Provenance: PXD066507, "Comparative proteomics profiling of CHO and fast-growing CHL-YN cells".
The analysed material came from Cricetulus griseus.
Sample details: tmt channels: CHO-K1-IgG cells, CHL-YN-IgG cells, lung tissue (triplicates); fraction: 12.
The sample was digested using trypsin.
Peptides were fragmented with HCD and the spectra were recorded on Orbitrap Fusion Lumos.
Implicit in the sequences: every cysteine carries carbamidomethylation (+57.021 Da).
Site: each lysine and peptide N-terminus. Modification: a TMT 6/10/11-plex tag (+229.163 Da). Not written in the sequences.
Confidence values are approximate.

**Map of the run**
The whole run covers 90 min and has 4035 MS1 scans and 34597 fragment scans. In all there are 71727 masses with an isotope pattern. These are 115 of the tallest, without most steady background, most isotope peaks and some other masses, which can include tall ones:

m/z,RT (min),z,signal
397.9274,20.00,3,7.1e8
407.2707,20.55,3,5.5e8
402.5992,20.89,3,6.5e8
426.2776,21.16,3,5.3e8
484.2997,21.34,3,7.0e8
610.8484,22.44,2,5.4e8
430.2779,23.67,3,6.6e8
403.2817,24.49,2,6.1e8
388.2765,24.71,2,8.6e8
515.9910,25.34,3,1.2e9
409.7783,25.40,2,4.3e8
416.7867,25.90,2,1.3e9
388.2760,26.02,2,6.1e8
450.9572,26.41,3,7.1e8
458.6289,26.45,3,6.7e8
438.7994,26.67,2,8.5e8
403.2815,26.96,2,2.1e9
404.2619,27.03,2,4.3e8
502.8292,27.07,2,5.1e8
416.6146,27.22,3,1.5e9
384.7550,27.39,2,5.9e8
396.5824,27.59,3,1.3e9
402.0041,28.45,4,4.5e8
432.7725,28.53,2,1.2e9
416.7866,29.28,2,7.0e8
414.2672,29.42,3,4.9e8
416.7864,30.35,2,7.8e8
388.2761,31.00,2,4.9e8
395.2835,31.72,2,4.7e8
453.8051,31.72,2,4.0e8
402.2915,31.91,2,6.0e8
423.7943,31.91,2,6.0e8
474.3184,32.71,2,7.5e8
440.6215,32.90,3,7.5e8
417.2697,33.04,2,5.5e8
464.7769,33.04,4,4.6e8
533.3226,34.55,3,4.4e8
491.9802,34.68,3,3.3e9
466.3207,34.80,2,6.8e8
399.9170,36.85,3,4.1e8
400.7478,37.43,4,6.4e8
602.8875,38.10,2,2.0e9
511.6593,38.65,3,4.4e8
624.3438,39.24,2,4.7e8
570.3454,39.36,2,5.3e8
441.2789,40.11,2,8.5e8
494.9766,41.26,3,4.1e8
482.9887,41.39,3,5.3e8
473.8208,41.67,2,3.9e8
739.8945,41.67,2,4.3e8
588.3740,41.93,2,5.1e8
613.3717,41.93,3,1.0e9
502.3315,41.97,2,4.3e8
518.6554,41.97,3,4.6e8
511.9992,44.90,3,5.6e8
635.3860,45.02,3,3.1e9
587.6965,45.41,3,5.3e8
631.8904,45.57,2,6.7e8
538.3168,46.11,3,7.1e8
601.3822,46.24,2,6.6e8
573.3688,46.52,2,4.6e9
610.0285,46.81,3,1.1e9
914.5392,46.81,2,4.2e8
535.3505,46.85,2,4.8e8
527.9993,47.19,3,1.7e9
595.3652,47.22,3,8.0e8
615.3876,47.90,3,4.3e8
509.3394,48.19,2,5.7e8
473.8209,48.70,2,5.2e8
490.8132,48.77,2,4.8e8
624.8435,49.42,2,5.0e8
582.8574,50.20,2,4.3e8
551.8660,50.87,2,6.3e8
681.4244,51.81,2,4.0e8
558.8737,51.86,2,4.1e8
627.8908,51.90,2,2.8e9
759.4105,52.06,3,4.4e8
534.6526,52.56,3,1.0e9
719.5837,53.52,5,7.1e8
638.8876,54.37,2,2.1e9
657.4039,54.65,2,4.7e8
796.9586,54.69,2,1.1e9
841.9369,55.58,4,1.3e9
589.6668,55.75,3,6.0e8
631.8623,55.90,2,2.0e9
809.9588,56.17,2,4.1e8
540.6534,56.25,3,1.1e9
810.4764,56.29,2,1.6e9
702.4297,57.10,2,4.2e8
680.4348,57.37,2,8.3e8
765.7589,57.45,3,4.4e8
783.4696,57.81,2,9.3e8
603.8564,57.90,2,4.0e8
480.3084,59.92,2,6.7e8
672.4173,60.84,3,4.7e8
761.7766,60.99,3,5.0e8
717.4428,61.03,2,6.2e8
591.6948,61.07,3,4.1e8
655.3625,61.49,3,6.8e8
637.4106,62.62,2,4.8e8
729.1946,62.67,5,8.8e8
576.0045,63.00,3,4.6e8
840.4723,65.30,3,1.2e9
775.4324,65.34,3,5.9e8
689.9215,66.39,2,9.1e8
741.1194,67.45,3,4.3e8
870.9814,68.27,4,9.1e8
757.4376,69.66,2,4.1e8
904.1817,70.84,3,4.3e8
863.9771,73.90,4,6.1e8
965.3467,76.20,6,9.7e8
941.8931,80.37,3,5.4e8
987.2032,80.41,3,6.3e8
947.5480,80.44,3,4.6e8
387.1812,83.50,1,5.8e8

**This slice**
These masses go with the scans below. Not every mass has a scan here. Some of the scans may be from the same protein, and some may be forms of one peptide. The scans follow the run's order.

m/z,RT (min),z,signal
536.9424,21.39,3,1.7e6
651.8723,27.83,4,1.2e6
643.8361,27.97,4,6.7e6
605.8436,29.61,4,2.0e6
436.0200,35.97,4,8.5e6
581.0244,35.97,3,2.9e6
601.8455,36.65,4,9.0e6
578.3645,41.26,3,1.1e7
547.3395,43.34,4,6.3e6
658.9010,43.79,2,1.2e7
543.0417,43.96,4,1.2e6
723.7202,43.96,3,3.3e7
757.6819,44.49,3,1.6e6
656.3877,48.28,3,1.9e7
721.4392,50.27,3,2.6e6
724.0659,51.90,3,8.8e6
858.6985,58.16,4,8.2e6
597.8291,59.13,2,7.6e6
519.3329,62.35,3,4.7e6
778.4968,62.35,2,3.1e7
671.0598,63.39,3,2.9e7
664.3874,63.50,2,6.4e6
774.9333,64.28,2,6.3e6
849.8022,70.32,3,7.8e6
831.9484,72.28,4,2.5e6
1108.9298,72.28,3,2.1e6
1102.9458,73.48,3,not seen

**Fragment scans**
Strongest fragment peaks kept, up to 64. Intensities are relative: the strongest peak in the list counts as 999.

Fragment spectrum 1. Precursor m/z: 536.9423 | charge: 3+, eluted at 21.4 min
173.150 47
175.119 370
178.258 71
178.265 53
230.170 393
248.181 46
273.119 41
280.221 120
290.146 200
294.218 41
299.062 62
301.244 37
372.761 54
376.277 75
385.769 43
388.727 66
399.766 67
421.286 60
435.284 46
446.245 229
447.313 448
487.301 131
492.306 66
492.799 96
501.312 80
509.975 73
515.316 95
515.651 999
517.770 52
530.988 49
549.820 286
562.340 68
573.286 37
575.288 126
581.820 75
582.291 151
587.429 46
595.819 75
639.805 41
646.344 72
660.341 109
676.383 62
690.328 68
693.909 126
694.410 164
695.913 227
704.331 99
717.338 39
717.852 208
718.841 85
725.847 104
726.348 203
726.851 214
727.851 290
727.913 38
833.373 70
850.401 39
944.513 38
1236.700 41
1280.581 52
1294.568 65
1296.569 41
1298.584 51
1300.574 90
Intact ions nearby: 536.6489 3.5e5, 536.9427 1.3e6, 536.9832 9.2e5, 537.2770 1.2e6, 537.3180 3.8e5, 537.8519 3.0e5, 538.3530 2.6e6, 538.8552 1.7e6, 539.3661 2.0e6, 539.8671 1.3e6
Fragment assignments: 175.119 (y1 +R), 290.146 (y2 +D), 388.727 (y4 2+ +KE), 517.770 (y6 2+ +EE), 582.291 (y7 2+ +E), 639.805 (y8 2+ +D), 446.245 (b2 +TD), 575.288 (b3 +E), 704.331 (b4 +E), 833.373 (b5 +E), 595.819 (b6 2+ +K), 660.341 (b7 2+ +E), 717.852 (b8 2+ +D), 273.119 (y2-NH3), 573.286 (y7-H2O 2+), 230.170 (whole tag)
Best hit: TDEEEKEDR
ID confidence: 99%
Protein: a variant or close relative of RNA helicase (LOC100766941, G3IG25)

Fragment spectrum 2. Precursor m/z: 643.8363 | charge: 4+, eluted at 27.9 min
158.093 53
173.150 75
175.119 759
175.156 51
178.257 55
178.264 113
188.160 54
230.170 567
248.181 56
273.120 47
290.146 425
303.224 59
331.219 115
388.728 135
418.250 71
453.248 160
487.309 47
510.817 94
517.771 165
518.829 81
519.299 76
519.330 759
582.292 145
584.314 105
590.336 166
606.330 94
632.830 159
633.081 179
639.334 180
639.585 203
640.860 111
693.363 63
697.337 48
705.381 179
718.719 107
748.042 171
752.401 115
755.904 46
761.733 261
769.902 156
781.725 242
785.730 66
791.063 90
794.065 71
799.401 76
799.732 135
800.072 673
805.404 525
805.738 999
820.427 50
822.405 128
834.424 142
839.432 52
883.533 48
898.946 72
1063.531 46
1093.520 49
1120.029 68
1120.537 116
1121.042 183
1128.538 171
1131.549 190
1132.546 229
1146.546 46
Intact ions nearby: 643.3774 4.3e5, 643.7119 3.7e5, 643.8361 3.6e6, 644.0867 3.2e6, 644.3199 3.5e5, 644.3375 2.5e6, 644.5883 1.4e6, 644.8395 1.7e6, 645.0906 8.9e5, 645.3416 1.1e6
Fragment assignments: 175.119 (y1 +R), 290.146 (y2 +D), 388.728 (y4 2+ +KE), 453.248 (y5 2+ +E), 517.771 (y6 2+ +E), 582.292 (y7 2+ +E), 697.337 (y9 2+ +TE), 584.314 (y10 3+ +K), 748.042 (y15 3+), 331.219 (b1 +T), 418.250 (b2 +S), 519.299 (b3 +T), 606.330 (b4 +S), 693.363 (b5 +S), 822.405 (b6 +E), 590.336 (b7 2+ +K), 640.860 (b8 2+ +T), 705.381 (b9 2+ +E), 769.902 (b10 2+ +E), 834.424 (b11 2+ +E), 898.946 (b12 2+ +E), 718.719 (b13 3+ +K), 761.733 (b14 3+ +E), 800.072 (b15 3+ +D), 158.093 (y1-NH3), 273.120 (y2-NH3), 1146.546 (y7-NH3), 303.224 (a1), 639.334 (prec-H2O 4+), 639.585 (prec-NH3 4+), 487.309 (internal-EK), 230.170 (whole tag)
Best hit: TSTSSEKTEEEEKEDR
ID confidence: 99%
Protein: RNA helicase (LOC100766941, G3IG25)

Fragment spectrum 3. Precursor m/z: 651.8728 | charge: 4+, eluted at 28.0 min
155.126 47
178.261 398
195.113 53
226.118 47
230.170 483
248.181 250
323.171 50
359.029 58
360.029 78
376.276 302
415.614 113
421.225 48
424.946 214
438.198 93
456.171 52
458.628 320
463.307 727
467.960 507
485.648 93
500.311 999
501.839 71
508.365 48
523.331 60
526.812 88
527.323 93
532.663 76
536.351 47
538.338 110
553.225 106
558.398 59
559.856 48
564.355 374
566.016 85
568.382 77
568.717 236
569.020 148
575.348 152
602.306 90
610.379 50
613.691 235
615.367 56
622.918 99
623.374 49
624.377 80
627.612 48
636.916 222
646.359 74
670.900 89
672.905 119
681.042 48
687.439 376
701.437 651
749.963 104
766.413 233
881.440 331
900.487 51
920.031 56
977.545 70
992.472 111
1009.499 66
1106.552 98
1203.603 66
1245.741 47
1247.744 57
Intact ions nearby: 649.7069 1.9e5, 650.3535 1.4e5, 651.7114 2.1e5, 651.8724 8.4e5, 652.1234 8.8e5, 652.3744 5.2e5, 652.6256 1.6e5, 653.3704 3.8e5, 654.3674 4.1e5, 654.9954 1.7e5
Fragment assignments: 376.276 (y1 +K), 463.307 (y2 +S), 564.355 (y3 +T), 766.413 (y5 +DS), 881.440 (y6 +D), 1009.499 (y7 +Q), 1106.552 (y8 +P), 1203.603 (y9 +P), 602.306 (y9 2+), 508.365 (b3 2+ +AKK), 636.916 (b5 2+ +QE), 424.946 (b5 3+), 701.437 (b6 2+ +E), 467.960 (b6 3+), 749.963 (b7 2+ +P), 500.311 (b7 3+), 532.663 (b8 3+ +P), 575.348 (b9 3+ +Q), 920.031 (b10 2+ +D), 613.691 (b10 3+), 977.545 (b11 2+ +D), 681.042 (b12 3+ +S), 992.472 (y7-NH3), 195.113 (internal-PP), 226.118 (internal-PQ), 323.171 (internal-PPQ), 438.198 (internal-PPQD), 456.171 (internal-PQDD), 553.225 (internal-PPQDD), 615.367 (internal-KQE), 230.170 (whole tag)
Best hit: AKKQEEPPQDDSTSK
ID confidence: 99%
Protein: Nucleolar RNA helicase 2 (LOC100774208, A0A8C2MB35)

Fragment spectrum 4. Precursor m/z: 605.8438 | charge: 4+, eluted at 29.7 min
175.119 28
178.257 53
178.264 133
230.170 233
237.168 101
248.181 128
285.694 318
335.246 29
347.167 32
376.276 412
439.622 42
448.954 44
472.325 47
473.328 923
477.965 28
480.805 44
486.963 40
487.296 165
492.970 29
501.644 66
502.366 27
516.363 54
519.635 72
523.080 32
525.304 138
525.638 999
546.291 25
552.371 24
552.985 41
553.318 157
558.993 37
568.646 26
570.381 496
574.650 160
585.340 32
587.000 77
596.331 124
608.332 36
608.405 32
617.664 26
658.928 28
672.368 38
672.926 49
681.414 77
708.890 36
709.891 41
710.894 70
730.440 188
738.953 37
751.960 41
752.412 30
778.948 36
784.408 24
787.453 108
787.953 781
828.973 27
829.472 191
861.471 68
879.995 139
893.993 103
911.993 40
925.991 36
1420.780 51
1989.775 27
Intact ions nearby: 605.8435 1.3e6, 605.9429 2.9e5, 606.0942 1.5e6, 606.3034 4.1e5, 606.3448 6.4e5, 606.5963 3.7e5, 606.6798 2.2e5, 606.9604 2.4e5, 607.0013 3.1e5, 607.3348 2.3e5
Fragment assignments: 376.276 (y1 +K), 473.328 (y2 +P), 237.168 (y2 2+), 570.381 (y3 +P), 285.694 (y3 2+), 516.363 (b3 2+ +KKS), 608.405 (b5 2+ +PS), 672.926 (b6 2+ +E), 448.954 (b6 3+), 730.440 (b7 2+ +D), 487.296 (b7 3+), 787.953 (b8 2+ +D), 525.638 (b8 3+), 861.471 (b9 2+ +M(ox)), 574.650 (b9 3+), 925.991 (b10 2+ +E), 617.664 (b10 3+), 552.371 (y3-H2O), 681.414 (y4-H2O), 778.948 (b8-H2O 2+), 230.170 (whole tag)
Best hit: KKSPSEDDM(ox)EPPK
ID confidence: 99%
Protein: Nucleolar RNA helicase 2 (LOC100774208, A0A8C2MB35)

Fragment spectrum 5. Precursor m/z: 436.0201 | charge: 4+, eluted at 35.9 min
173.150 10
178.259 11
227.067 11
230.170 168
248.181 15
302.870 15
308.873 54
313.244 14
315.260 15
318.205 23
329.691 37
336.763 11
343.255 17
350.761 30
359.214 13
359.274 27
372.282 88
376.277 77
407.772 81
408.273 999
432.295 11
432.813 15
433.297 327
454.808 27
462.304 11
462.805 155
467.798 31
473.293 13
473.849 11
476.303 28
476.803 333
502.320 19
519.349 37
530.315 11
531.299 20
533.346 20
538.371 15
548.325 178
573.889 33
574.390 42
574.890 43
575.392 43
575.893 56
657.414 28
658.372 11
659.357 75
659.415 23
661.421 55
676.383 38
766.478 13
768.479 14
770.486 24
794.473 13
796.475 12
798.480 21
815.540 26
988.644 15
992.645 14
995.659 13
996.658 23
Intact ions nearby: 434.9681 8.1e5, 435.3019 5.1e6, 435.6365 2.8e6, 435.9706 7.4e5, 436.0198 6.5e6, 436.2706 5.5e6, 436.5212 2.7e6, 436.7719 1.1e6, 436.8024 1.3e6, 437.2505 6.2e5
Fragment assignments: 376.277 (y1 +K), 433.297 (y2 +G), 548.325 (y3 +N(deam)), 676.383 (y4 +Q), 343.255 (b1 +I), 350.761 (b2 2+ +K), 815.540 (b3 +D), 408.273 (b3 2+), 476.803 (b4 2+ +H), 318.205 (b4 3+), 533.346 (b5 2+ +L), 530.315 (y3-H2O), 531.299 (y3-NH3), 658.372 (y4-H2O), 659.357 (y4-NH3), 467.798 (b4-H2O 2+), 315.260 (a1), 473.293 (internal-KD), 230.170 (whole tag)
Best hit: IKDHLQN(deam)GK
ID confidence: 99%
Protein: Nucleolar RNA helicase 2 (LOC100774208, A0A8C2MB35)

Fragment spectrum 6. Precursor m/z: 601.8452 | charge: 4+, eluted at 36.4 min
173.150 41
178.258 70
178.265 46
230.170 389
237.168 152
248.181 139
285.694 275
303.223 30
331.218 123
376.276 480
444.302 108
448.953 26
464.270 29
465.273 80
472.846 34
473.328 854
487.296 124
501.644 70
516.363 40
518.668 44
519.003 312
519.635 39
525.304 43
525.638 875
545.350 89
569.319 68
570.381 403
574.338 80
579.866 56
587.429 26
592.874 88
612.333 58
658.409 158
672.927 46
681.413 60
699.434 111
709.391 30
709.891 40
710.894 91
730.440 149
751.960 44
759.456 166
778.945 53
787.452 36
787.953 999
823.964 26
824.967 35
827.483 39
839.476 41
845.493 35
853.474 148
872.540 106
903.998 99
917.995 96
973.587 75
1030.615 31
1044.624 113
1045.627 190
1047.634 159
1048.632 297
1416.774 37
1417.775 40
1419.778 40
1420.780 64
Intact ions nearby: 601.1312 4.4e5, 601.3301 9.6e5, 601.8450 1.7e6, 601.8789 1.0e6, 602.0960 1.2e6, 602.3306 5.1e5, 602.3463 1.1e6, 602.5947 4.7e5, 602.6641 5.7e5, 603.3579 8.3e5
Relative to scan 4, the neutral mass is about 15.99 Da lighter. Recurring here: that scan's b7 3+, b8 2+, b8 3+, y1, y2, y2 2+, y3 and y3 2+. Shifted by that mass, divided by the ion's charge: that scan's b9 2+ to 853.474, b9 3+ to 569.319, b10 2+ to 917.995, b10 3+ to 612.333.
Fragment assignments: 376.276 (y1 +K), 473.328 (y2 +P), 237.168 (y2 2+), 570.381 (y3 +P), 285.694 (y3 2+), 587.429 (b1 +K), 472.846 (b2 2+ +K), 516.363 (b3 2+ +S), 672.927 (b6 2+ +PSE), 448.953 (b6 3+), 730.440 (b7 2+ +D), 487.296 (b7 3+), 787.953 (b8 2+ +D), 525.638 (b8 3+), 853.474 (b9 2+ +M), 569.319 (b9 3+), 917.995 (b10 2+ +E), 612.333 (b10 3+), 681.413 (y4-H2O), 778.945 (b8-H2O 2+), 230.170 (whole tag)
Best hit: KKSPSEDDMEPPK
ID confidence: 99%
Protein: Nucleolar RNA helicase 2 (LOC100774208, A0A8C2MB35)
Apparently also in the isolation window: TLTGPQK (2+, m/z 601.88): 444.302 (b2), 545.350 (b3), 658.409 (y4), 759.456 (y5), 827.483 (b6), 872.540 (y6)

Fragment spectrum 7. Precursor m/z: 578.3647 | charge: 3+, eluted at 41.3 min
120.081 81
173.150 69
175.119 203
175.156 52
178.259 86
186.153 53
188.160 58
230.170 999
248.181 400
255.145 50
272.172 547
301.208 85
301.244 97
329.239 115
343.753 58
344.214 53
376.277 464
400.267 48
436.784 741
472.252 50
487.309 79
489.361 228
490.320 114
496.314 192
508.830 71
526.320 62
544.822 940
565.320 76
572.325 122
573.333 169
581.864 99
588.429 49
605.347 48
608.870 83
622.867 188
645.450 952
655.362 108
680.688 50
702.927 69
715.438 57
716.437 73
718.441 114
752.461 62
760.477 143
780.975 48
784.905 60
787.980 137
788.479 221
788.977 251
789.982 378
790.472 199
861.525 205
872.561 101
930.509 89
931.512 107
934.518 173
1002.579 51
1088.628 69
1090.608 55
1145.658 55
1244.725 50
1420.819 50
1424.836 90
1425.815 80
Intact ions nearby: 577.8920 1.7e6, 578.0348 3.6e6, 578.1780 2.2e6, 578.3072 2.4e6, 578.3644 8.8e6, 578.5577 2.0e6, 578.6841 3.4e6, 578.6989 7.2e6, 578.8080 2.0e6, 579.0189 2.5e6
Fragment assignments: 376.277 (y1 +K), 489.361 (y2 +I), 588.429 (y3 +V), 645.450 (y4 +G), 760.477 (y5 +N(deam)), 861.525 (y6 +T), 702.927 (y9 2+ +KAD), 329.239 (b1 +V), 343.753 (b2 2+ +K), 872.561 (b4 +AD), 436.784 (b4 2+), 487.309 (b5 2+ +T), 1088.628 (b6 +N(deam)), 544.822 (b6 2+), 1145.658 (b7 +G), 573.333 (b7 2+), 1244.725 (b8 +V), 622.867 (b8 2+), 301.244 (a1), 230.170 (whole tag)
Best hit: VKADTN(deam)GVIK
ID confidence: 99%
Protein: RNA helicase (LOC100766941, G3IG25)

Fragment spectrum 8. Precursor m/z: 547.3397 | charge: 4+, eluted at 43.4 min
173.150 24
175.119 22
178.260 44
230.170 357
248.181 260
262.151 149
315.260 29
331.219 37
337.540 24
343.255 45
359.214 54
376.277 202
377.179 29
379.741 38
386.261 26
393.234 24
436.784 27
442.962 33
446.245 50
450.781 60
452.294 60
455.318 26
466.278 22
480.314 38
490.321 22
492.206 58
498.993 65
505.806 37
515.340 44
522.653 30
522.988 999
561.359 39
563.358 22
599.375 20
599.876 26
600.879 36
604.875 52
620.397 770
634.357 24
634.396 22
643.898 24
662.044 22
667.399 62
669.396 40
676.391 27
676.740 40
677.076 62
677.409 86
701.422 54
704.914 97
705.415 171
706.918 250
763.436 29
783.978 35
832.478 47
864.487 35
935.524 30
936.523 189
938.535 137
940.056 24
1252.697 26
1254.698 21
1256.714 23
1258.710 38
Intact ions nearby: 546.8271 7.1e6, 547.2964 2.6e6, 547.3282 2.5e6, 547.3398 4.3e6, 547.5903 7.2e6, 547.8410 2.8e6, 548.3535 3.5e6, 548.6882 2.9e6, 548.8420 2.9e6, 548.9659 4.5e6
Fragment assignments: 376.277 (y1 +K), 620.397 (y3 +PF), 832.478 (y5 +PD), 643.898 (y7 2+ +PK), 359.214 (b1 +E), 446.245 (b2 +S), 450.781 (b4 2+ +PK), 452.294 (b6 3+ +PK), 783.978 (b8 2+ +PD), 522.988 (b8 3+), 331.219 (a1), 455.318 (internal-PK), 667.399 (internal-PKPD), 230.170 (whole tag)
Best hit: ESPKPKPDPFK
ID confidence: 98%
Protein: A-kinase anchor protein 8 (H671_5g15142, A0A061HZM1)

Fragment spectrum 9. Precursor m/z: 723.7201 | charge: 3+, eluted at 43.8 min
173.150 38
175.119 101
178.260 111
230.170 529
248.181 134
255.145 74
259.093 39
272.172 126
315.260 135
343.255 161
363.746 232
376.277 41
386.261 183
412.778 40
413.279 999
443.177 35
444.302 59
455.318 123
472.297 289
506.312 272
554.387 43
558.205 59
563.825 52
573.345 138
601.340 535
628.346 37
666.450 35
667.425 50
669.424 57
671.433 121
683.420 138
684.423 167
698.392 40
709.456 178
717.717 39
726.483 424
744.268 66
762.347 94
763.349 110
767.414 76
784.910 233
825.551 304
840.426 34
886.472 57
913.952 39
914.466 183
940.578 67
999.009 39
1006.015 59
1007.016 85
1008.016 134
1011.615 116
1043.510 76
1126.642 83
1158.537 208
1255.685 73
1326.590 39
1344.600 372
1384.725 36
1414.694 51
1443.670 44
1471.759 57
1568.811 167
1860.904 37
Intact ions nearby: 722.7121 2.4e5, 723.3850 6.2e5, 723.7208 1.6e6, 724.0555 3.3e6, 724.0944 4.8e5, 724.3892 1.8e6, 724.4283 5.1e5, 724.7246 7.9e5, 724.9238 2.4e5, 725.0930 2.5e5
Fragment assignments: 175.119 (y1 +R), 272.172 (y2 +P), 726.483 (y4 +PK), 363.746 (y4 2+), 825.551 (y5 +V), 413.279 (y5 2+), 940.578 (y6 +D), 1011.615 (y7 +A), 506.312 (y7 2+), 1126.642 (y8 +D), 563.825 (y8 2+), 1255.685 (y9 +E), 628.346 (y9 2+), 1384.725 (y10 +E), 1471.759 (y11 +S), 1568.811 (y12 +P), 784.910 (y12 2+), 913.952 (y14 2+ +EE), 343.255 (b1 +I), 472.297 (b2 +E), 601.340 (b3 +E), 698.392 (b4 +P), 914.466 (b6 +SE), 1043.510 (b7 +E), 1158.537 (b8 +D), 1344.600 (b10 +AD), 1443.670 (b11 +V), 255.145 (y2-NH3), 709.456 (y4-NH3), 840.426 (y13-H2O 2+), 767.414 (b5-H2O), 1326.590 (b10-H2O), 315.260 (a1), 444.302 (a2), 573.345 (a3), 886.472 (a6), 717.717 (prec-H2O 3+), 259.093 (internal-EE), 443.177 (internal-EEPS), 455.318 (internal-PK), 554.387 (internal-VPK), 558.205 (internal-PSEED), 230.170 (whole tag)
Best hit: IEEPSEEDADVPKPR
ID confidence: 99%
Protein: Nucleolar RNA helicase 2 (LOC100774208, A0A8C2MB35)

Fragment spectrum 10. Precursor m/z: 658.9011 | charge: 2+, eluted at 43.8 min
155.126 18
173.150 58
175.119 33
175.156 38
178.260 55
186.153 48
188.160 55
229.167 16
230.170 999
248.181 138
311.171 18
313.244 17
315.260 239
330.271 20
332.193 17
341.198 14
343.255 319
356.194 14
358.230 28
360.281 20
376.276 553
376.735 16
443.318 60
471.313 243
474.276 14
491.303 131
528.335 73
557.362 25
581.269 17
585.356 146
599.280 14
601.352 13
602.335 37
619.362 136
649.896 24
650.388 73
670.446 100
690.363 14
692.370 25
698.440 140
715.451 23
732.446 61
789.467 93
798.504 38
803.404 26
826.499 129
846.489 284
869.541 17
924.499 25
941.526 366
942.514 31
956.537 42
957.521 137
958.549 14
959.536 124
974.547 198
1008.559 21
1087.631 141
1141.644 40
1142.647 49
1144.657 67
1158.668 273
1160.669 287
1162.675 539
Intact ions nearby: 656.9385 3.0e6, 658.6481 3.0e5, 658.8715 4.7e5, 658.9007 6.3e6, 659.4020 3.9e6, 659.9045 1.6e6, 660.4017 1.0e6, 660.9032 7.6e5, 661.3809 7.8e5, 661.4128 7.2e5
Fragment assignments: 376.276 (y1 +K), 491.303 (y2 +D), 619.362 (y3 +Q), 732.446 (y4 +L), 789.467 (y5 +G), 846.489 (y6 +G), 974.547 (y7 +Q), 343.255 (b1 +L), 471.313 (b2 +Q), 528.335 (b3 +G), 585.356 (b4 +G), 698.440 (b5 +L), 826.499 (b6 +Q), 941.526 (b7 +D), 474.276 (y2-NH3), 601.352 (y3-H2O), 602.335 (y3-NH3), 956.537 (y7-H2O), 957.521 (y7-NH3), 924.499 (b7-NH3), 315.260 (a1), 443.318 (a2), 557.362 (a4), 670.446 (a5), 798.504 (a6), 649.896 (prec-H2O 2+), 650.388 (prec-NH3 2+), 356.194 (internal-QGGL), 230.170 (whole tag)
Best hit: LQGGLQDK
ID confidence: 99%
Protein: Nucleolar RNA helicase 2 (LOC100774208, A0A8C2MB35)

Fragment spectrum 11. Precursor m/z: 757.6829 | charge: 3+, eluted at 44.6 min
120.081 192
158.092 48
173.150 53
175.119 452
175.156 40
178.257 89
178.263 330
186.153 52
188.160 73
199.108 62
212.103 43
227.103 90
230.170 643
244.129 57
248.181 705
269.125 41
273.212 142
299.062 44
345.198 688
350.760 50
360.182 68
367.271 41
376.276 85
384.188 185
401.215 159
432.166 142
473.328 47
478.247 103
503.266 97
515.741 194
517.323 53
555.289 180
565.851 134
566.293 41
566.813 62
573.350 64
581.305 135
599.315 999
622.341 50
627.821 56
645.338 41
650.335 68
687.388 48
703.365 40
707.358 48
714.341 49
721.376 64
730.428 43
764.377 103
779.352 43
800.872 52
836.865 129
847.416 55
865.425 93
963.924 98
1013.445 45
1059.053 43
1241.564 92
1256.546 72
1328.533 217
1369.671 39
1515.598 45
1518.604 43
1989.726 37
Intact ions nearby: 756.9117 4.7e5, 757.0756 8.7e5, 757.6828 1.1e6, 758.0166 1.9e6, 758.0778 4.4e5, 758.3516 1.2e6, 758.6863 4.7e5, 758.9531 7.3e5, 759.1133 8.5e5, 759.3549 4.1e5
Fragment assignments: 175.119 (y1 +R), 401.215 (y3 +PE), 599.315 (y5 +PT), 714.341 (y6 +D), 515.741 (y8 2+ +CR), 963.924 (y17 2+), 345.198 (b1 +N(deam)), 503.266 (b3 +GT), 650.335 (b4 +F), 707.358 (b5 +G), 764.377 (b6 +G), 865.425 (b7 +T), 1241.564 (b10 +FND), 779.352 (b12 2+ +CR), 836.865 (b13 2+ +D), 158.092 (y1-NH3), 384.188 (y3-NH3), 581.305 (y5-H2O), 1013.445 (y8-NH3), 847.416 (b7-H2O), 622.341 (a4), 199.108 (internal-PT), 227.103 (internal-PE), 432.166 (internal-DCR), 120.081 (F immonium), 230.170 (whole tag)
Best hit: N(deam)GTFGGTFNDCRDPTPER
ID confidence: 99%
Protein: A-kinase anchor protein 8 (H671_5g15142, A0A061HZM1)

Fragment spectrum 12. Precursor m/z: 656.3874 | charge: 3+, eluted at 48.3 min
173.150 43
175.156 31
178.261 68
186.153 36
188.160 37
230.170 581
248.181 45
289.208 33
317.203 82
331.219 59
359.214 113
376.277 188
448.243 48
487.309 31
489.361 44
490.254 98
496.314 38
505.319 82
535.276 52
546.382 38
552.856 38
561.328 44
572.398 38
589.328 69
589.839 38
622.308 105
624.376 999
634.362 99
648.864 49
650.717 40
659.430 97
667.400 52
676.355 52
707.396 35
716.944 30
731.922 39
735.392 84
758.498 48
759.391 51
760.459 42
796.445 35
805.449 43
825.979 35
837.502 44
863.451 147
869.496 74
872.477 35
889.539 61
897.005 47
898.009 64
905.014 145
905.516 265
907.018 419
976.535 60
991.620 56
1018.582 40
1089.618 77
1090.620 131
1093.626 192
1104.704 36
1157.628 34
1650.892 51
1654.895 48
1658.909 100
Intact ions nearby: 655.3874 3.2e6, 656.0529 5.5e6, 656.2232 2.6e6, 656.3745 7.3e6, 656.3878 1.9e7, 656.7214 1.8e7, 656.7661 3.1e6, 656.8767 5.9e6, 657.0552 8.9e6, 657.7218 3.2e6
Fragment assignments: 376.277 (y1 +K), 505.319 (y2 +E), 634.362 (y3 +E), 991.620 (y4 +K), 496.314 (y4 2+), 1104.704 (y5 +I), 552.856 (y5 2+), 716.944 (y8 2+ +SLQ), 760.459 (y9 2+ +S), 825.979 (y10 2+ +M), 317.203 (b1 +S), 448.243 (b2 +M), 535.276 (b3 +S), 622.308 (b4 +S), 735.392 (b5 +L), 863.451 (b6 +Q), 976.535 (b7 +I), 667.400 (b8 2+ +K), 731.922 (b9 2+ +E), 796.445 (b10 2+ +E), 487.309 (y2-H2O), 289.208 (a1), 707.396 (a5), 650.717 (prec-NH3 3+), 230.170 (whole tag)
Best hit: SMSSLQIKEEK
ID confidence: 99%
Protein: RNA helicase (LOC100766941, G3IG25)

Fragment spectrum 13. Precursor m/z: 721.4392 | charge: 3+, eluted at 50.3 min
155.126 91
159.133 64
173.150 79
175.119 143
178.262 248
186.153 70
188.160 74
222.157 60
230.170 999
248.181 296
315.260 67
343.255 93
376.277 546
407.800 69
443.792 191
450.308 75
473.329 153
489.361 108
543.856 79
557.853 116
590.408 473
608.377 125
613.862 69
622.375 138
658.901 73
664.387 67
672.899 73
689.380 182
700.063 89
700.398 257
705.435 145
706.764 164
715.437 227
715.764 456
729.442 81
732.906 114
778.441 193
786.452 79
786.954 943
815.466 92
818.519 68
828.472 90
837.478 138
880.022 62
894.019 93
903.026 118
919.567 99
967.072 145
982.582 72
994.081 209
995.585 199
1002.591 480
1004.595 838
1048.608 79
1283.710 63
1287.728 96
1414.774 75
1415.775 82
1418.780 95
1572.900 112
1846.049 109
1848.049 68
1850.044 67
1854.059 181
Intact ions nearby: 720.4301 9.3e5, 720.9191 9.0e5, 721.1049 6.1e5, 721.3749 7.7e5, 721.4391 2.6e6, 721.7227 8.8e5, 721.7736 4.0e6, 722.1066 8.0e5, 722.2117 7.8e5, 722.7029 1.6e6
Fragment assignments: 376.277 (y1 +K), 489.361 (y2 +I), 590.408 (y3 +T), 705.435 (y4 +D), 818.519 (y5 +L), 919.567 (y6 +T), 1048.608 (y7 +E), 343.255 (b1 +L), 557.853 (b5 2+), 622.375 (b6 2+ +E), 672.899 (b7 2+ +T), 729.442 (b8 2+ +L), 1572.900 (b9 +D), 786.954 (b9 2+), 837.478 (b10 2+ +T), 894.019 (b11 2+ +I), 613.862 (b6-NH3 2+), 664.387 (b7-NH3 2+), 778.441 (b9-NH3 2+), 828.472 (b10-H2O 2+), 315.260 (a1), 715.437 (prec-H2O 3+), 715.764 (prec-NH3 3+), 230.170 (whole tag)
Best hit: LKREEETLDTIK
ID confidence: 99%
Protein: RNA helicase (LOC100766941, G3IG25)

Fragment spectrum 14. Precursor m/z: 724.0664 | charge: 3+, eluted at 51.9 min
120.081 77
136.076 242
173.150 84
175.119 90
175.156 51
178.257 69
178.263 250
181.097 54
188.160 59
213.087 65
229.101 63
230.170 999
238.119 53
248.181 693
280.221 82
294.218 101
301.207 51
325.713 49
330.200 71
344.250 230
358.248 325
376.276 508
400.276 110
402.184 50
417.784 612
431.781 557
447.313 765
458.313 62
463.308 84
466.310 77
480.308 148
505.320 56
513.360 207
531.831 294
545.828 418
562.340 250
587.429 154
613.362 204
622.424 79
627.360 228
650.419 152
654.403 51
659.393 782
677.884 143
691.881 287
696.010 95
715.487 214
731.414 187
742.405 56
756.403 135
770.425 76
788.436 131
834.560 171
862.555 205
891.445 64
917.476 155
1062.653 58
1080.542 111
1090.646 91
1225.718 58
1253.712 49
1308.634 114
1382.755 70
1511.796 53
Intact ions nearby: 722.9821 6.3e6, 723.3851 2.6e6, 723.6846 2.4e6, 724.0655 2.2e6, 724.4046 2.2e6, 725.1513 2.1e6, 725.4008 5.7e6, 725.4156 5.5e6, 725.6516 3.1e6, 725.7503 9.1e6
Fragment assignments: 376.276 (y1 +K), 447.313 (y2 +A), 562.340 (y3 +D), 659.393 (y4 +P), 330.200 (y4 2+), 788.436 (y5 +E), 917.476 (y6 +E), 1080.542 (y7 +Y), 1308.634 (y9 +PM), 587.429 (b1 +K), 294.218 (b1 2+), 715.487 (b2 +Q), 358.248 (b2 2+), 862.555 (b3 +F), 431.781 (b3 2+), 480.308 (b4 2+ +P), 1090.646 (b5 +M), 545.828 (b5 2+), 1253.712 (b6 +Y), 627.360 (b6 2+), 1382.755 (b7 +E), 691.881 (b7 2+), 1511.796 (b8 +E), 756.403 (b8 2+), 770.425 (y5-H2O), 834.560 (a3), 1062.653 (a5), 1225.718 (a6), 213.087 (internal-PD), 229.101 (internal-PM), 120.081 (F immonium), 136.076 (Y immonium), 230.170 (whole tag)
Best hit: KQFPMYEEPDAK
ID confidence: 99%
Protein: A-kinase anchor protein 8 (H671_5g15142, A0A061HZM1)

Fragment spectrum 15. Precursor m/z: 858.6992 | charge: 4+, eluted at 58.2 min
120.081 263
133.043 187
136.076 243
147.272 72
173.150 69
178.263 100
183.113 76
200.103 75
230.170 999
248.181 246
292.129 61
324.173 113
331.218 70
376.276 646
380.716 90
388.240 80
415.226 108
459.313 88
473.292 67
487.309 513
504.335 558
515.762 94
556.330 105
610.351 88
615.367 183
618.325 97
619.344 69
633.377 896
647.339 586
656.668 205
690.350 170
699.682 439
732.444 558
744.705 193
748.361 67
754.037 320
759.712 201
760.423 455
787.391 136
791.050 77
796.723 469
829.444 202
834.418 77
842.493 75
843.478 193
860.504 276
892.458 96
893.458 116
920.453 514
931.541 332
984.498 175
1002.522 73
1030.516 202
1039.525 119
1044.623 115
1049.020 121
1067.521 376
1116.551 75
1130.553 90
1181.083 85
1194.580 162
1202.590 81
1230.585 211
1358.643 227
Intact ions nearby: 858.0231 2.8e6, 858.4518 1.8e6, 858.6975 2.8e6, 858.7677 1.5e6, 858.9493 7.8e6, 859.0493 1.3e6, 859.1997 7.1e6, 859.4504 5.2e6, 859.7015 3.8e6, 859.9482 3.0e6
Fragment assignments: 376.276 (y1 +K), 504.335 (y2 +Q), 633.377 (y3 +E), 732.444 (y4 +V), 860.504 (y5 +Q), 931.541 (y6 +A), 1044.623 (y7 +L), 331.218 (b1 +T), 388.240 (b2 +G), 487.309 (b3 +V), 647.339 (b4 +C), 760.423 (b5 +I), 920.453 (b6 +C), 1067.521 (b7 +F), 1230.585 (b8 +Y), 1358.643 (b9 +Q), 748.361 (b10 2+ +H), 618.325 (b11 3+ +K), 984.498 (b12 2+ +D), 656.668 (b12 3+), 1049.020 (b13 2+ +E), 699.682 (b13 3+), 1130.553 (b14 2+ +Y), 754.037 (b14 3+), 1194.580 (b15 2+ +Q), 796.723 (b15 3+), 834.418 (b16 3+ +L), 615.367 (y3-H2O), 842.493 (y5-H2O), 843.478 (y5-NH3), 459.313 (a3), 619.344 (a4), 892.458 (a6), 1039.525 (a7), 1202.590 (a8), 200.103 (internal-AQ), 292.129 (internal-YQ), 473.292 (internal-KD), 610.351 (internal-HKD), 120.081 (F immonium), 133.043 (C(cam) immonium), 136.076 (Y immonium), 230.170 (whole tag)
Best hit: TGVCICFYQHKDEYQLAQVEQK
ID confidence: 99%
Protein: Nucleolar RNA helicase 2 (LOC100774208, A0A8C2MB35)

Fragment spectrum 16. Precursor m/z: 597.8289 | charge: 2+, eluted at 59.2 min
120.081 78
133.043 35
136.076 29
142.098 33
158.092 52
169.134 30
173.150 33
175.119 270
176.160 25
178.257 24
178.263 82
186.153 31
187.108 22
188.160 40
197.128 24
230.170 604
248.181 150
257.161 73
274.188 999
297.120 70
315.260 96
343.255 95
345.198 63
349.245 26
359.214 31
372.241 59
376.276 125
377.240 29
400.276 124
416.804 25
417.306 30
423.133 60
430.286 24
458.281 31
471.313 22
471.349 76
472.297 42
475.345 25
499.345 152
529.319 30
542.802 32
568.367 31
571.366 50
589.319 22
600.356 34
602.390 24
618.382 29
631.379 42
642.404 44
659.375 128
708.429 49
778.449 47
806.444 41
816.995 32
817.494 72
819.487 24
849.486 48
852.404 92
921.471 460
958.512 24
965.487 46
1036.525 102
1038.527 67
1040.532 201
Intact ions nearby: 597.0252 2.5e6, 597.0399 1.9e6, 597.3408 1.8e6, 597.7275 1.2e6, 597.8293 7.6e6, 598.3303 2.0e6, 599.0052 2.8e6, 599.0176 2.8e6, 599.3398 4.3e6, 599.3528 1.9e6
Fragment assignments: 175.119 (y1 +R), 274.188 (y2 +V), 852.404 (y7), 343.255 (b1 +L), 400.276 (b2 +G), 499.345 (b3 +V), 659.375 (b4 +C), 806.444 (b5 +F), 921.471 (b6 +D), 158.092 (y1-NH3), 257.161 (y2-NH3), 315.260 (a1), 471.349 (a3), 631.379 (a4), 778.449 (a5), 589.319 (prec-NH3 2+), 423.133 (internal-CFD), 120.081 (F immonium), 133.043 (C(cam) immonium), 230.170 (whole tag)
Best hit: LGVCFDVR
ID confidence: 99%
Protein: Nucleolar RNA helicase 2 (LOC100774208, A0A8C2MB35)

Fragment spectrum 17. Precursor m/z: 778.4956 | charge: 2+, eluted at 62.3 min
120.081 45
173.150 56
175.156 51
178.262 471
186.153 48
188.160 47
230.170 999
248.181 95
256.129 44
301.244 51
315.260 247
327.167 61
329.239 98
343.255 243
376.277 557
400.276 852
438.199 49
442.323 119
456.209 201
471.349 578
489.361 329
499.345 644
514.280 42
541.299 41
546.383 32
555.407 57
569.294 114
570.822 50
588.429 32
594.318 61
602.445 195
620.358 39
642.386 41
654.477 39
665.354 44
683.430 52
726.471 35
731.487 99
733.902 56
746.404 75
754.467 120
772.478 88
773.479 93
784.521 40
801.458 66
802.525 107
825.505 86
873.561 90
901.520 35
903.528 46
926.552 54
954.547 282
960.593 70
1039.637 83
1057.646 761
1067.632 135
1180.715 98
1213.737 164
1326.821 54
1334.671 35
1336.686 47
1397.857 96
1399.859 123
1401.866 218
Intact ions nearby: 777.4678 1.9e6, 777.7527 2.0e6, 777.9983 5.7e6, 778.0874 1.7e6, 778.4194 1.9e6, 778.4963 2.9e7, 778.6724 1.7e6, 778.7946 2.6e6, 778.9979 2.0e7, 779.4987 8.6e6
Fragment assignments: 376.277 (y1 +K), 489.361 (y2 +I), 602.445 (y3 +I), 731.487 (y4 +E), 802.525 (y5 +A), 873.561 (y6 +A), 960.593 (y7 +S), 1057.646 (y8 +P), 1213.737 (y10 +GV), 343.255 (b1 +I), 400.276 (b2 +G), 499.345 (b3 +V), 683.430 (b5 +PS), 754.467 (b6 +A), 825.505 (b7 +A), 954.547 (b8 +E), 1067.632 (b9 +I), 1180.715 (b10 +I), 784.521 (y5-H2O), 1039.637 (y8-H2O), 315.260 (a1), 471.349 (a3), 726.471 (a6), 926.552 (a8), 256.129 (internal-PSA), 327.167 (internal-PSAA), 456.209 (internal-PSAAE), 569.294 (internal-PSAAEI), 230.170 (whole tag)
Best hit: IGVPSAAEIIK
ID confidence: 99%
Protein: Nucleolar RNA helicase 2 (LOC100774208, A0A8C2MB35)
Apparently also in the isolation window: VLIVEPEGIK (2+, m/z 778.00): 442.323 (b2), 546.383 (y3), 555.407 (b3), 654.477 (b4), 772.478 (y5), 901.520 (y6)

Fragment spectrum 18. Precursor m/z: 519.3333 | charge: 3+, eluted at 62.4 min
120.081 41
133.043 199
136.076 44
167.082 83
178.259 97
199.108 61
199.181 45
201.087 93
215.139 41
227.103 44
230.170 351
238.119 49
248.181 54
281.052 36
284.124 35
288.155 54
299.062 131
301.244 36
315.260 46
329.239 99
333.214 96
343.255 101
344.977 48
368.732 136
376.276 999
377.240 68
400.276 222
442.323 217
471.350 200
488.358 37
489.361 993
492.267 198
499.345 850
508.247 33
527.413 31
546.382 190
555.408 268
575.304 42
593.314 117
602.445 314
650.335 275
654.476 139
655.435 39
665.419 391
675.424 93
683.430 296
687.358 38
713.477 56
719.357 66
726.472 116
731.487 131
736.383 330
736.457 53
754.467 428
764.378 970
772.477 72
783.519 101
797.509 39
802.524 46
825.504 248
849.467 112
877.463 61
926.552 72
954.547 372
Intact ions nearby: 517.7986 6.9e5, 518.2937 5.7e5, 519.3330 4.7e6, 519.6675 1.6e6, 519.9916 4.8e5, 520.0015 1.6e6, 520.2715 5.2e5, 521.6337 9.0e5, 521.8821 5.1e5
The same neutral mass as scan 17, at another charge and at about the same time. Shared peaks include that scan's b6, b7, b8, y1, y2, y3, y4 and y5.
Fragment assignments: 376.276 (y1 +K), 489.361 (y2 +I), 602.445 (y3 +I), 731.487 (y4 +E), 802.524 (y5 +A), 343.255 (b1 +I), 400.276 (b2 +G), 499.345 (b3 +V), 683.430 (b5 +PS), 754.467 (b6 +A), 825.504 (b7 +A), 954.547 (b8 +E), 713.477 (y4-H2O), 665.419 (b5-H2O), 736.457 (b6-H2O), 315.260 (a1), 471.350 (a3), 655.435 (a5), 726.472 (a6), 797.509 (a7), 926.552 (a8), 201.087 (internal-AE), 230.170 (whole tag)
Best hit: IGVPSAAEIIK
ID confidence: 99%
Protein: Nucleolar RNA helicase 2 (LOC100774208, A0A8C2MB35)

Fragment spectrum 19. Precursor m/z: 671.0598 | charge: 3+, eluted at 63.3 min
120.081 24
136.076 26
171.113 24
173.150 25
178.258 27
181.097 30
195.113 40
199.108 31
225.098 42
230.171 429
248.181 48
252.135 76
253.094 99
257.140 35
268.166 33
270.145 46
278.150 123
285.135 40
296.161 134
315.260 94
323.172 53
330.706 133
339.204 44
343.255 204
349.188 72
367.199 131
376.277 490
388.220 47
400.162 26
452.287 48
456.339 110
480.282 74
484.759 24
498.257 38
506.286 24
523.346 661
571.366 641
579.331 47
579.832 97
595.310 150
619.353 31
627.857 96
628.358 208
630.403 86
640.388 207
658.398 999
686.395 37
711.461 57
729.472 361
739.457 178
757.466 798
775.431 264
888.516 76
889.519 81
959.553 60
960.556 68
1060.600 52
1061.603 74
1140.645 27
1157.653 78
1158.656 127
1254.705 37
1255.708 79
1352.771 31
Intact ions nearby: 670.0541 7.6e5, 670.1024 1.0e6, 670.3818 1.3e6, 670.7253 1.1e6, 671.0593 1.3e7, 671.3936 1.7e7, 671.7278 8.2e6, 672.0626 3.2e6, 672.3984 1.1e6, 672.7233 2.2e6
Fragment assignments: 376.277 (y1 +K), 523.346 (y2 +F), 330.706 (y3 2+ +H), 775.431 (y4 +D), 388.220 (y4 2+), 888.516 (y5 +I), 959.553 (y6 +A), 480.282 (y6 2+), 1060.600 (y7 +T), 1157.653 (y8 +P), 579.331 (y8 2+), 1254.705 (y9 +P), 627.857 (y9 2+), 343.255 (b1 +L), 456.339 (b2 +L), 571.366 (b3 +D), 658.398 (b4 +S), 757.466 (b5 +V), 640.388 (b4-H2O), 739.457 (b5-H2O), 315.260 (a1), 630.403 (a4), 729.472 (a5), 171.113 (internal-PT-CO), 181.097 (internal-PT-H2O), 195.113 (internal-PP), 199.108 (internal-PT), 225.098 (internal-DH-CO), 252.135 (internal-PTA-H2O), 253.094 (internal-DH), 257.140 (internal-HF-CO), 270.145 (internal-PTA), 278.150 (internal-PPT-H2O), 285.135 (internal-HF), 296.161 (internal-PPT), 367.199 (internal-PPTA), 400.162 (internal-DHF), 498.257 (internal-PTAID), 595.310 (internal-PPTAID), 120.081 (F immonium), 230.171 (whole tag), 889.519 (y5 13C), 960.556 (y6 13C)
Best hit: LLDSVPPTAIDHFK
ID confidence: 99%
Protein: Nucleolar RNA helicase 2 (LOC100774208, A0A8C2MB35)

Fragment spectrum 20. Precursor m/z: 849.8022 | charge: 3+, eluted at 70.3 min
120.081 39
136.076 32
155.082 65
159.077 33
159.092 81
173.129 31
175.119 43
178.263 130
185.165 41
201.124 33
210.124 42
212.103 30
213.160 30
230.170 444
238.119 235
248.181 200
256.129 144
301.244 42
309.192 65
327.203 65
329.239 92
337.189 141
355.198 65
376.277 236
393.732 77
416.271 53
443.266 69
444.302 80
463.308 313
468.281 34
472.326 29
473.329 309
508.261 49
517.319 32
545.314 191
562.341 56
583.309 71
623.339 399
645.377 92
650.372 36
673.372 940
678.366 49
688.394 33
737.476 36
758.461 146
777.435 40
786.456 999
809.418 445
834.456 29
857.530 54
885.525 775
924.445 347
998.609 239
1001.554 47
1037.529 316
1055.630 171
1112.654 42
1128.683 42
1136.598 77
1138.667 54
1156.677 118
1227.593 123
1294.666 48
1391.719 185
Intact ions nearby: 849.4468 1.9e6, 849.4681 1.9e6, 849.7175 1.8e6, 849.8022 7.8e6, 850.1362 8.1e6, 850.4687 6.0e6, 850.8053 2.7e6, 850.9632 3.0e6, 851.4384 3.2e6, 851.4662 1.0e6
Fragment assignments: 376.277 (y1 +K), 463.308 (y2 +S), 623.339 (y3 +C), 809.418 (y4 +W), 924.445 (y5 +D), 1037.529 (y6 +L), 1136.598 (y7 +V), 1294.666 (y9 +GT), 1391.719 (y10 +P), 329.239 (b1 +V), 416.271 (b2 +S), 545.314 (b3 +E), 673.372 (b4 +Q), 786.456 (b5 +I), 885.525 (b6 +V), 998.609 (b7 +I), 1055.630 (b8 +G), 1156.677 (b9 +T), 1138.667 (b9-H2O), 301.244 (a1), 517.319 (a3), 645.377 (a4), 758.461 (a5), 857.530 (a6), 1128.683 (a9), 155.082 (internal-PG), 159.077 (internal-GT), 173.129 (internal-TV-CO), 185.165 (internal-IV-CO), 201.124 (internal-TV), 213.160 (internal-IV), 238.119 (internal-GTP-H2O), 256.129 (internal-GTP), 355.198 (internal-PGTV), 468.281 (internal-PGTVL), 583.309 (internal-PGTVLD), 159.092 (W immonium), 230.170 (whole tag)
Best hit: VSEQIVIGTPGTVLDWCSK
ID confidence: 99%
Protein: RNA helicase (LOC100766941, G3IG25)

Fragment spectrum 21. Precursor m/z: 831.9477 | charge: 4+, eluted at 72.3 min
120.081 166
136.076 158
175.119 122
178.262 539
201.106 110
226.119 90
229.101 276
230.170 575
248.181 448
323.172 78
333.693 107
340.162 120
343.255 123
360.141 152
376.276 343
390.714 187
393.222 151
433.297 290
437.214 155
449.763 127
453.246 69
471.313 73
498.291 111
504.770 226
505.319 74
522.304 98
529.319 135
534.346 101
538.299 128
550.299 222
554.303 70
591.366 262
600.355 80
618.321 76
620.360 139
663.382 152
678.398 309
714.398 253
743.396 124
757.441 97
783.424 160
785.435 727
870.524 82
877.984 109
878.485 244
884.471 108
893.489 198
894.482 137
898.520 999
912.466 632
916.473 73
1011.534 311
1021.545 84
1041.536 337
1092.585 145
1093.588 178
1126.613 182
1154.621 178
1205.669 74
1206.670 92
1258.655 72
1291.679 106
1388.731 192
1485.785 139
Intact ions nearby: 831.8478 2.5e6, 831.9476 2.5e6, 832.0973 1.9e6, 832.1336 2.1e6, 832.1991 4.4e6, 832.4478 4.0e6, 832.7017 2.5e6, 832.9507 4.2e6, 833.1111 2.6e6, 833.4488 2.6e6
Fragment assignments: 376.276 (y1 +K), 433.297 (y2 +G), 534.346 (y3 +T), 591.366 (y4 +G), 678.398 (y5 +S), 893.489 (y7 +SQ), 1021.545 (y8 +Q), 1092.585 (y9 +A), 1205.669 (y10 +I), 877.984 (y15 2+), 343.255 (b1 +I), 471.313 (b2 +Q), 600.355 (b3 +E), 714.398 (b4 +N), 785.435 (b5 +A), 898.520 (b6 +L), 1126.613 (b8 +PM), 757.441 (a5), 870.524 (a6), 323.172 (internal-PPQ), 340.162 (internal-PQN), 360.141 (internal-PMM), 437.214 (internal-PPQN), 453.246 (internal-PQNL), 550.299 (internal-PPQNL), 663.382 (internal-PPQNLI), 230.170 (whole tag), 1093.588 (y9 13C), 1206.670 (y10 13C)
Best hit: IQENALPMMLAEPPQNLIAQSQSGTGK
ID confidence: 99%
Protein: RNA helicase (LOC100766941, G3IG25)
Apparently also in the isolation window: GVSFYEVPPHLFAVADTVYR (3+, m/z 832.78): 175.119 (y1), 538.299 (y4), 620.360 (b4), 783.424 (b5), 912.466 (b6), 1011.534 (b7), 1041.536 (y9), 1154.621 (y10), 1291.679 (y11), 1388.731 (y12), 1485.785 (y13)

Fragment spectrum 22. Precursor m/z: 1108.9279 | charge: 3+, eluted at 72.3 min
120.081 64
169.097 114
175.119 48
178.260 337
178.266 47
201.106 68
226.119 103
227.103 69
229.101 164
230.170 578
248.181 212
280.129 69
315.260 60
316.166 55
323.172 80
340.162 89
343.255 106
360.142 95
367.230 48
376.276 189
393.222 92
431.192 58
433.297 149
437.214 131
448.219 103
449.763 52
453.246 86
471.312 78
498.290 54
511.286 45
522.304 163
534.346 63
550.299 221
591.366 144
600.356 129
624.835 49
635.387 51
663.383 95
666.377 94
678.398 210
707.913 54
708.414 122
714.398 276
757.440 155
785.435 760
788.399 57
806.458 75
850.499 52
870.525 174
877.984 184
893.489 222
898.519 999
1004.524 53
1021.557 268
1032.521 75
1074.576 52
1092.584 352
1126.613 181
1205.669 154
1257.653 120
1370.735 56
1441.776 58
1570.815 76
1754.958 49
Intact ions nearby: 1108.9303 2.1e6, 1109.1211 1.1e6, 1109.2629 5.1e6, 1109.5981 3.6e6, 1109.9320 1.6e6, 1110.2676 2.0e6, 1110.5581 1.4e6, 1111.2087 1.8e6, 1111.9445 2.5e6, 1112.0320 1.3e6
Same neutral mass as scan 21, in a different charge state and at about the same time. Shared peaks include scan 21's y3, y4, y5, y7, y8, y9, y10 and y15 2+.
Fragment assignments: 376.276 (y1 +K), 433.297 (y2 +G), 534.346 (y3 +T), 591.366 (y4 +G), 678.398 (y5 +S), 806.458 (y6 +Q), 893.489 (y7 +S), 1021.557 (y8 +Q), 1092.584 (y9 +A), 1205.669 (y10 +I), 1754.958 (y15), 877.984 (y15 2+), 343.255 (b1 +I), 471.312 (b2 +Q), 600.356 (b3 +E), 714.398 (b4 +N), 785.435 (b5 +A), 898.519 (b6 +L), 1126.613 (b8 +PM), 1257.653 (b9 +M), 1370.735 (b10 +L), 1441.776 (b11 +A), 1570.815 (b12 +E), 1004.524 (y8-NH3), 1074.576 (y9-H2O), 315.260 (a1), 757.440 (a5), 870.525 (a6), 201.106 (internal-PM-CO), 226.119 (internal-PQ), 227.103 (internal-EP), 229.101 (internal-PM), 316.166 (internal-MLA), 323.172 (internal-PPQ), 340.162 (internal-PQN), 360.142 (internal-PMM), 437.214 (internal-PPQN), 453.246 (internal-PQNL), 550.299 (internal-PPQNL), 663.383 (internal-PPQNLI), 230.170 (whole tag)
Best hit: IQENALPMMLAEPPQNLIAQSQSGTGK
ID confidence: 99%
Protein: RNA helicase (LOC100766941, G3IG25)

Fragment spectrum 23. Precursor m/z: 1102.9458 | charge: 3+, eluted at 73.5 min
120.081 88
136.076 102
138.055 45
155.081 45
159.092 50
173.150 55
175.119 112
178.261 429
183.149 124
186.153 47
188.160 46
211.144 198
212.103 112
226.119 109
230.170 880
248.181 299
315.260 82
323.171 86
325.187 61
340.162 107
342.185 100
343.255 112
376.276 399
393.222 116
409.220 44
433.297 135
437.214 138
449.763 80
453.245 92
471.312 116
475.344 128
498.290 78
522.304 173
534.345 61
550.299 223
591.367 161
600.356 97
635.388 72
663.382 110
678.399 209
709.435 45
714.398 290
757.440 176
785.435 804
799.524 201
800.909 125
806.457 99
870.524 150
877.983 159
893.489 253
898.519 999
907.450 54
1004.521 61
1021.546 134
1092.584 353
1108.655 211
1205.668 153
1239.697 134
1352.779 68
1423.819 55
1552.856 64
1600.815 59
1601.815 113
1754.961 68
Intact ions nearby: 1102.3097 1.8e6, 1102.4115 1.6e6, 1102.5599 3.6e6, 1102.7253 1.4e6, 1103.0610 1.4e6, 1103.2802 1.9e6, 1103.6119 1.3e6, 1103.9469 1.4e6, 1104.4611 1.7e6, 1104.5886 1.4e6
Fragment assignments: 376.276 (y1 +K), 433.297 (y2 +G), 534.345 (y3 +T), 591.367 (y4 +G), 678.399 (y5 +S), 806.457 (y6 +Q), 893.489 (y7 +S), 1021.546 (y8 +Q), 1092.584 (y9 +A), 1205.668 (y10 +I), 1754.961 (y15), 877.983 (y15 2+), 343.255 (b1 +I), 471.312 (b2 +Q), 600.356 (b3 +E), 714.398 (b4 +N), 785.435 (b5 +A), 898.519 (b6 +L), 1108.655 (b8 +PL), 1239.697 (b9 +M), 1352.779 (b10 +L), 1423.819 (b11 +A), 1552.856 (b12 +E), 1004.521 (y8-NH3), 315.260 (a1), 757.440 (a5), 870.524 (a6), 183.149 (internal-LP-CO), 211.144 (internal-LP), 226.119 (internal-PQ), 323.171 (internal-PPQ), 340.162 (internal-PQN), 342.185 (internal-PLM), 437.214 (internal-PPQN), 453.245 (internal-PQNL), 550.299 (internal-PPQNL), 663.382 (internal-PPQNLI), 230.170 (whole tag)
Best hit: IQENALPLMLAEPPQNLIAQSQSGTGK
ID confidence: 99%
Protein: a variant or close relative of RNA helicase (LOC100766941, G3IG25)

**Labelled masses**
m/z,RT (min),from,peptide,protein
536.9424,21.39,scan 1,TDEEEKEDR,a variant or close relative of RNA helicase (G3IG25)
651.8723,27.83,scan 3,AKKQEEPPQDDSTSK,Nucleolar RNA helicase 2 (A0A8C2MB35)
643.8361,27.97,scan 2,TSTSSEKTEEEEKEDR,RNA helicase (G3IG25)
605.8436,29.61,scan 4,KKSPSEDDM(ox)EPPK,Nucleolar RNA helicase 2 (A0A8C2MB35)
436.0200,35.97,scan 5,IKDHLQN(deam)GK,Nucleolar RNA helicase 2 (A0A8C2MB35)
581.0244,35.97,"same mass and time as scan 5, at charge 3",IKDHLQN(deam)GK,Nucleolar RNA helicase 2 (A0A8C2MB35)
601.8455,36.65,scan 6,KKSPSEDDMEPPK,Nucleolar RNA helicase 2 (A0A8C2MB35)
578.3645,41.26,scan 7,VKADTN(deam)GVIK,RNA helicase (G3IG25)
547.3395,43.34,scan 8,ESPKPKPDPFK,A-kinase anchor protein 8 (A0A061HZM1)
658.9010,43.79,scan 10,LQGGLQDK,Nucleolar RNA helicase 2 (A0A8C2MB35)
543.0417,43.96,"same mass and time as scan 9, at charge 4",IEEPSEEDADVPKPR,Nucleolar RNA helicase 2 (A0A8C2MB35)
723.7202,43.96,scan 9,IEEPSEEDADVPKPR,Nucleolar RNA helicase 2 (A0A8C2MB35)
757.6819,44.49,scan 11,N(deam)GTFGGTFNDCRDPTPER,A-kinase anchor protein 8 (A0A061HZM1)
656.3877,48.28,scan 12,SMSSLQIKEEK,RNA helicase (G3IG25)
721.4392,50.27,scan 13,LKREEETLDTIK,RNA helicase (G3IG25)
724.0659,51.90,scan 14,KQFPMYEEPDAK,A-kinase anchor protein 8 (A0A061HZM1)
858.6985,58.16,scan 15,TGVCICFYQHKDEYQLAQVEQK,Nucleolar RNA helicase 2 (A0A8C2MB35)
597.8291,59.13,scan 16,LGVCFDVR,Nucleolar RNA helicase 2 (A0A8C2MB35)
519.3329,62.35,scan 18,IGVPSAAEIIK,Nucleolar RNA helicase 2 (A0A8C2MB35)
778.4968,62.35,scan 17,IGVPSAAEIIK,Nucleolar RNA helicase 2 (A0A8C2MB35)
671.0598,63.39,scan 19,LLDSVPPTAIDHFK,Nucleolar RNA helicase 2 (A0A8C2MB35)
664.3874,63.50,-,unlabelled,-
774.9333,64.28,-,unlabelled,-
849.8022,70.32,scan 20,VSEQIVIGTPGTVLDWCSK,RNA helicase (G3IG25)
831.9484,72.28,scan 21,IQENALPMMLAEPPQNLIAQSQSGTGK,RNA helicase (G3IG25)
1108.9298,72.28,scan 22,IQENALPMMLAEPPQNLIAQSQSGTGK,RNA helicase (G3IG25)
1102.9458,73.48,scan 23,IQENALPLMLAEPPQNLIAQSQSGTGK,a variant or close relative of RNA helicase (G3IG25)

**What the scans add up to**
- Scans 1, 2, 7, 12, 13, 20, 21, 22 and 23: 8 peptides of RNA helicase (LOC100766941, G3IG25) or of its close relatives.
- Scans 3, 4, 5, 6, 9, 10, 15, 16, 17, 18 and 19: 9 peptides of Nucleolar RNA helicase 2 (LOC100774208, A0A8C2MB35). These scans cover residues 57-69, 73-87, 112-126, 243-250, 314-322, 529-550, 558-568, 577-590 and 674-681 of its 772 residues.
- Scans 8, 11 and 14: 3 peptides of A-kinase anchor protein 8 (H671_5g15142, A0A061HZM1). These scans cover residues 788-805, 935-946 and 1110-1120 of its 1327 residues.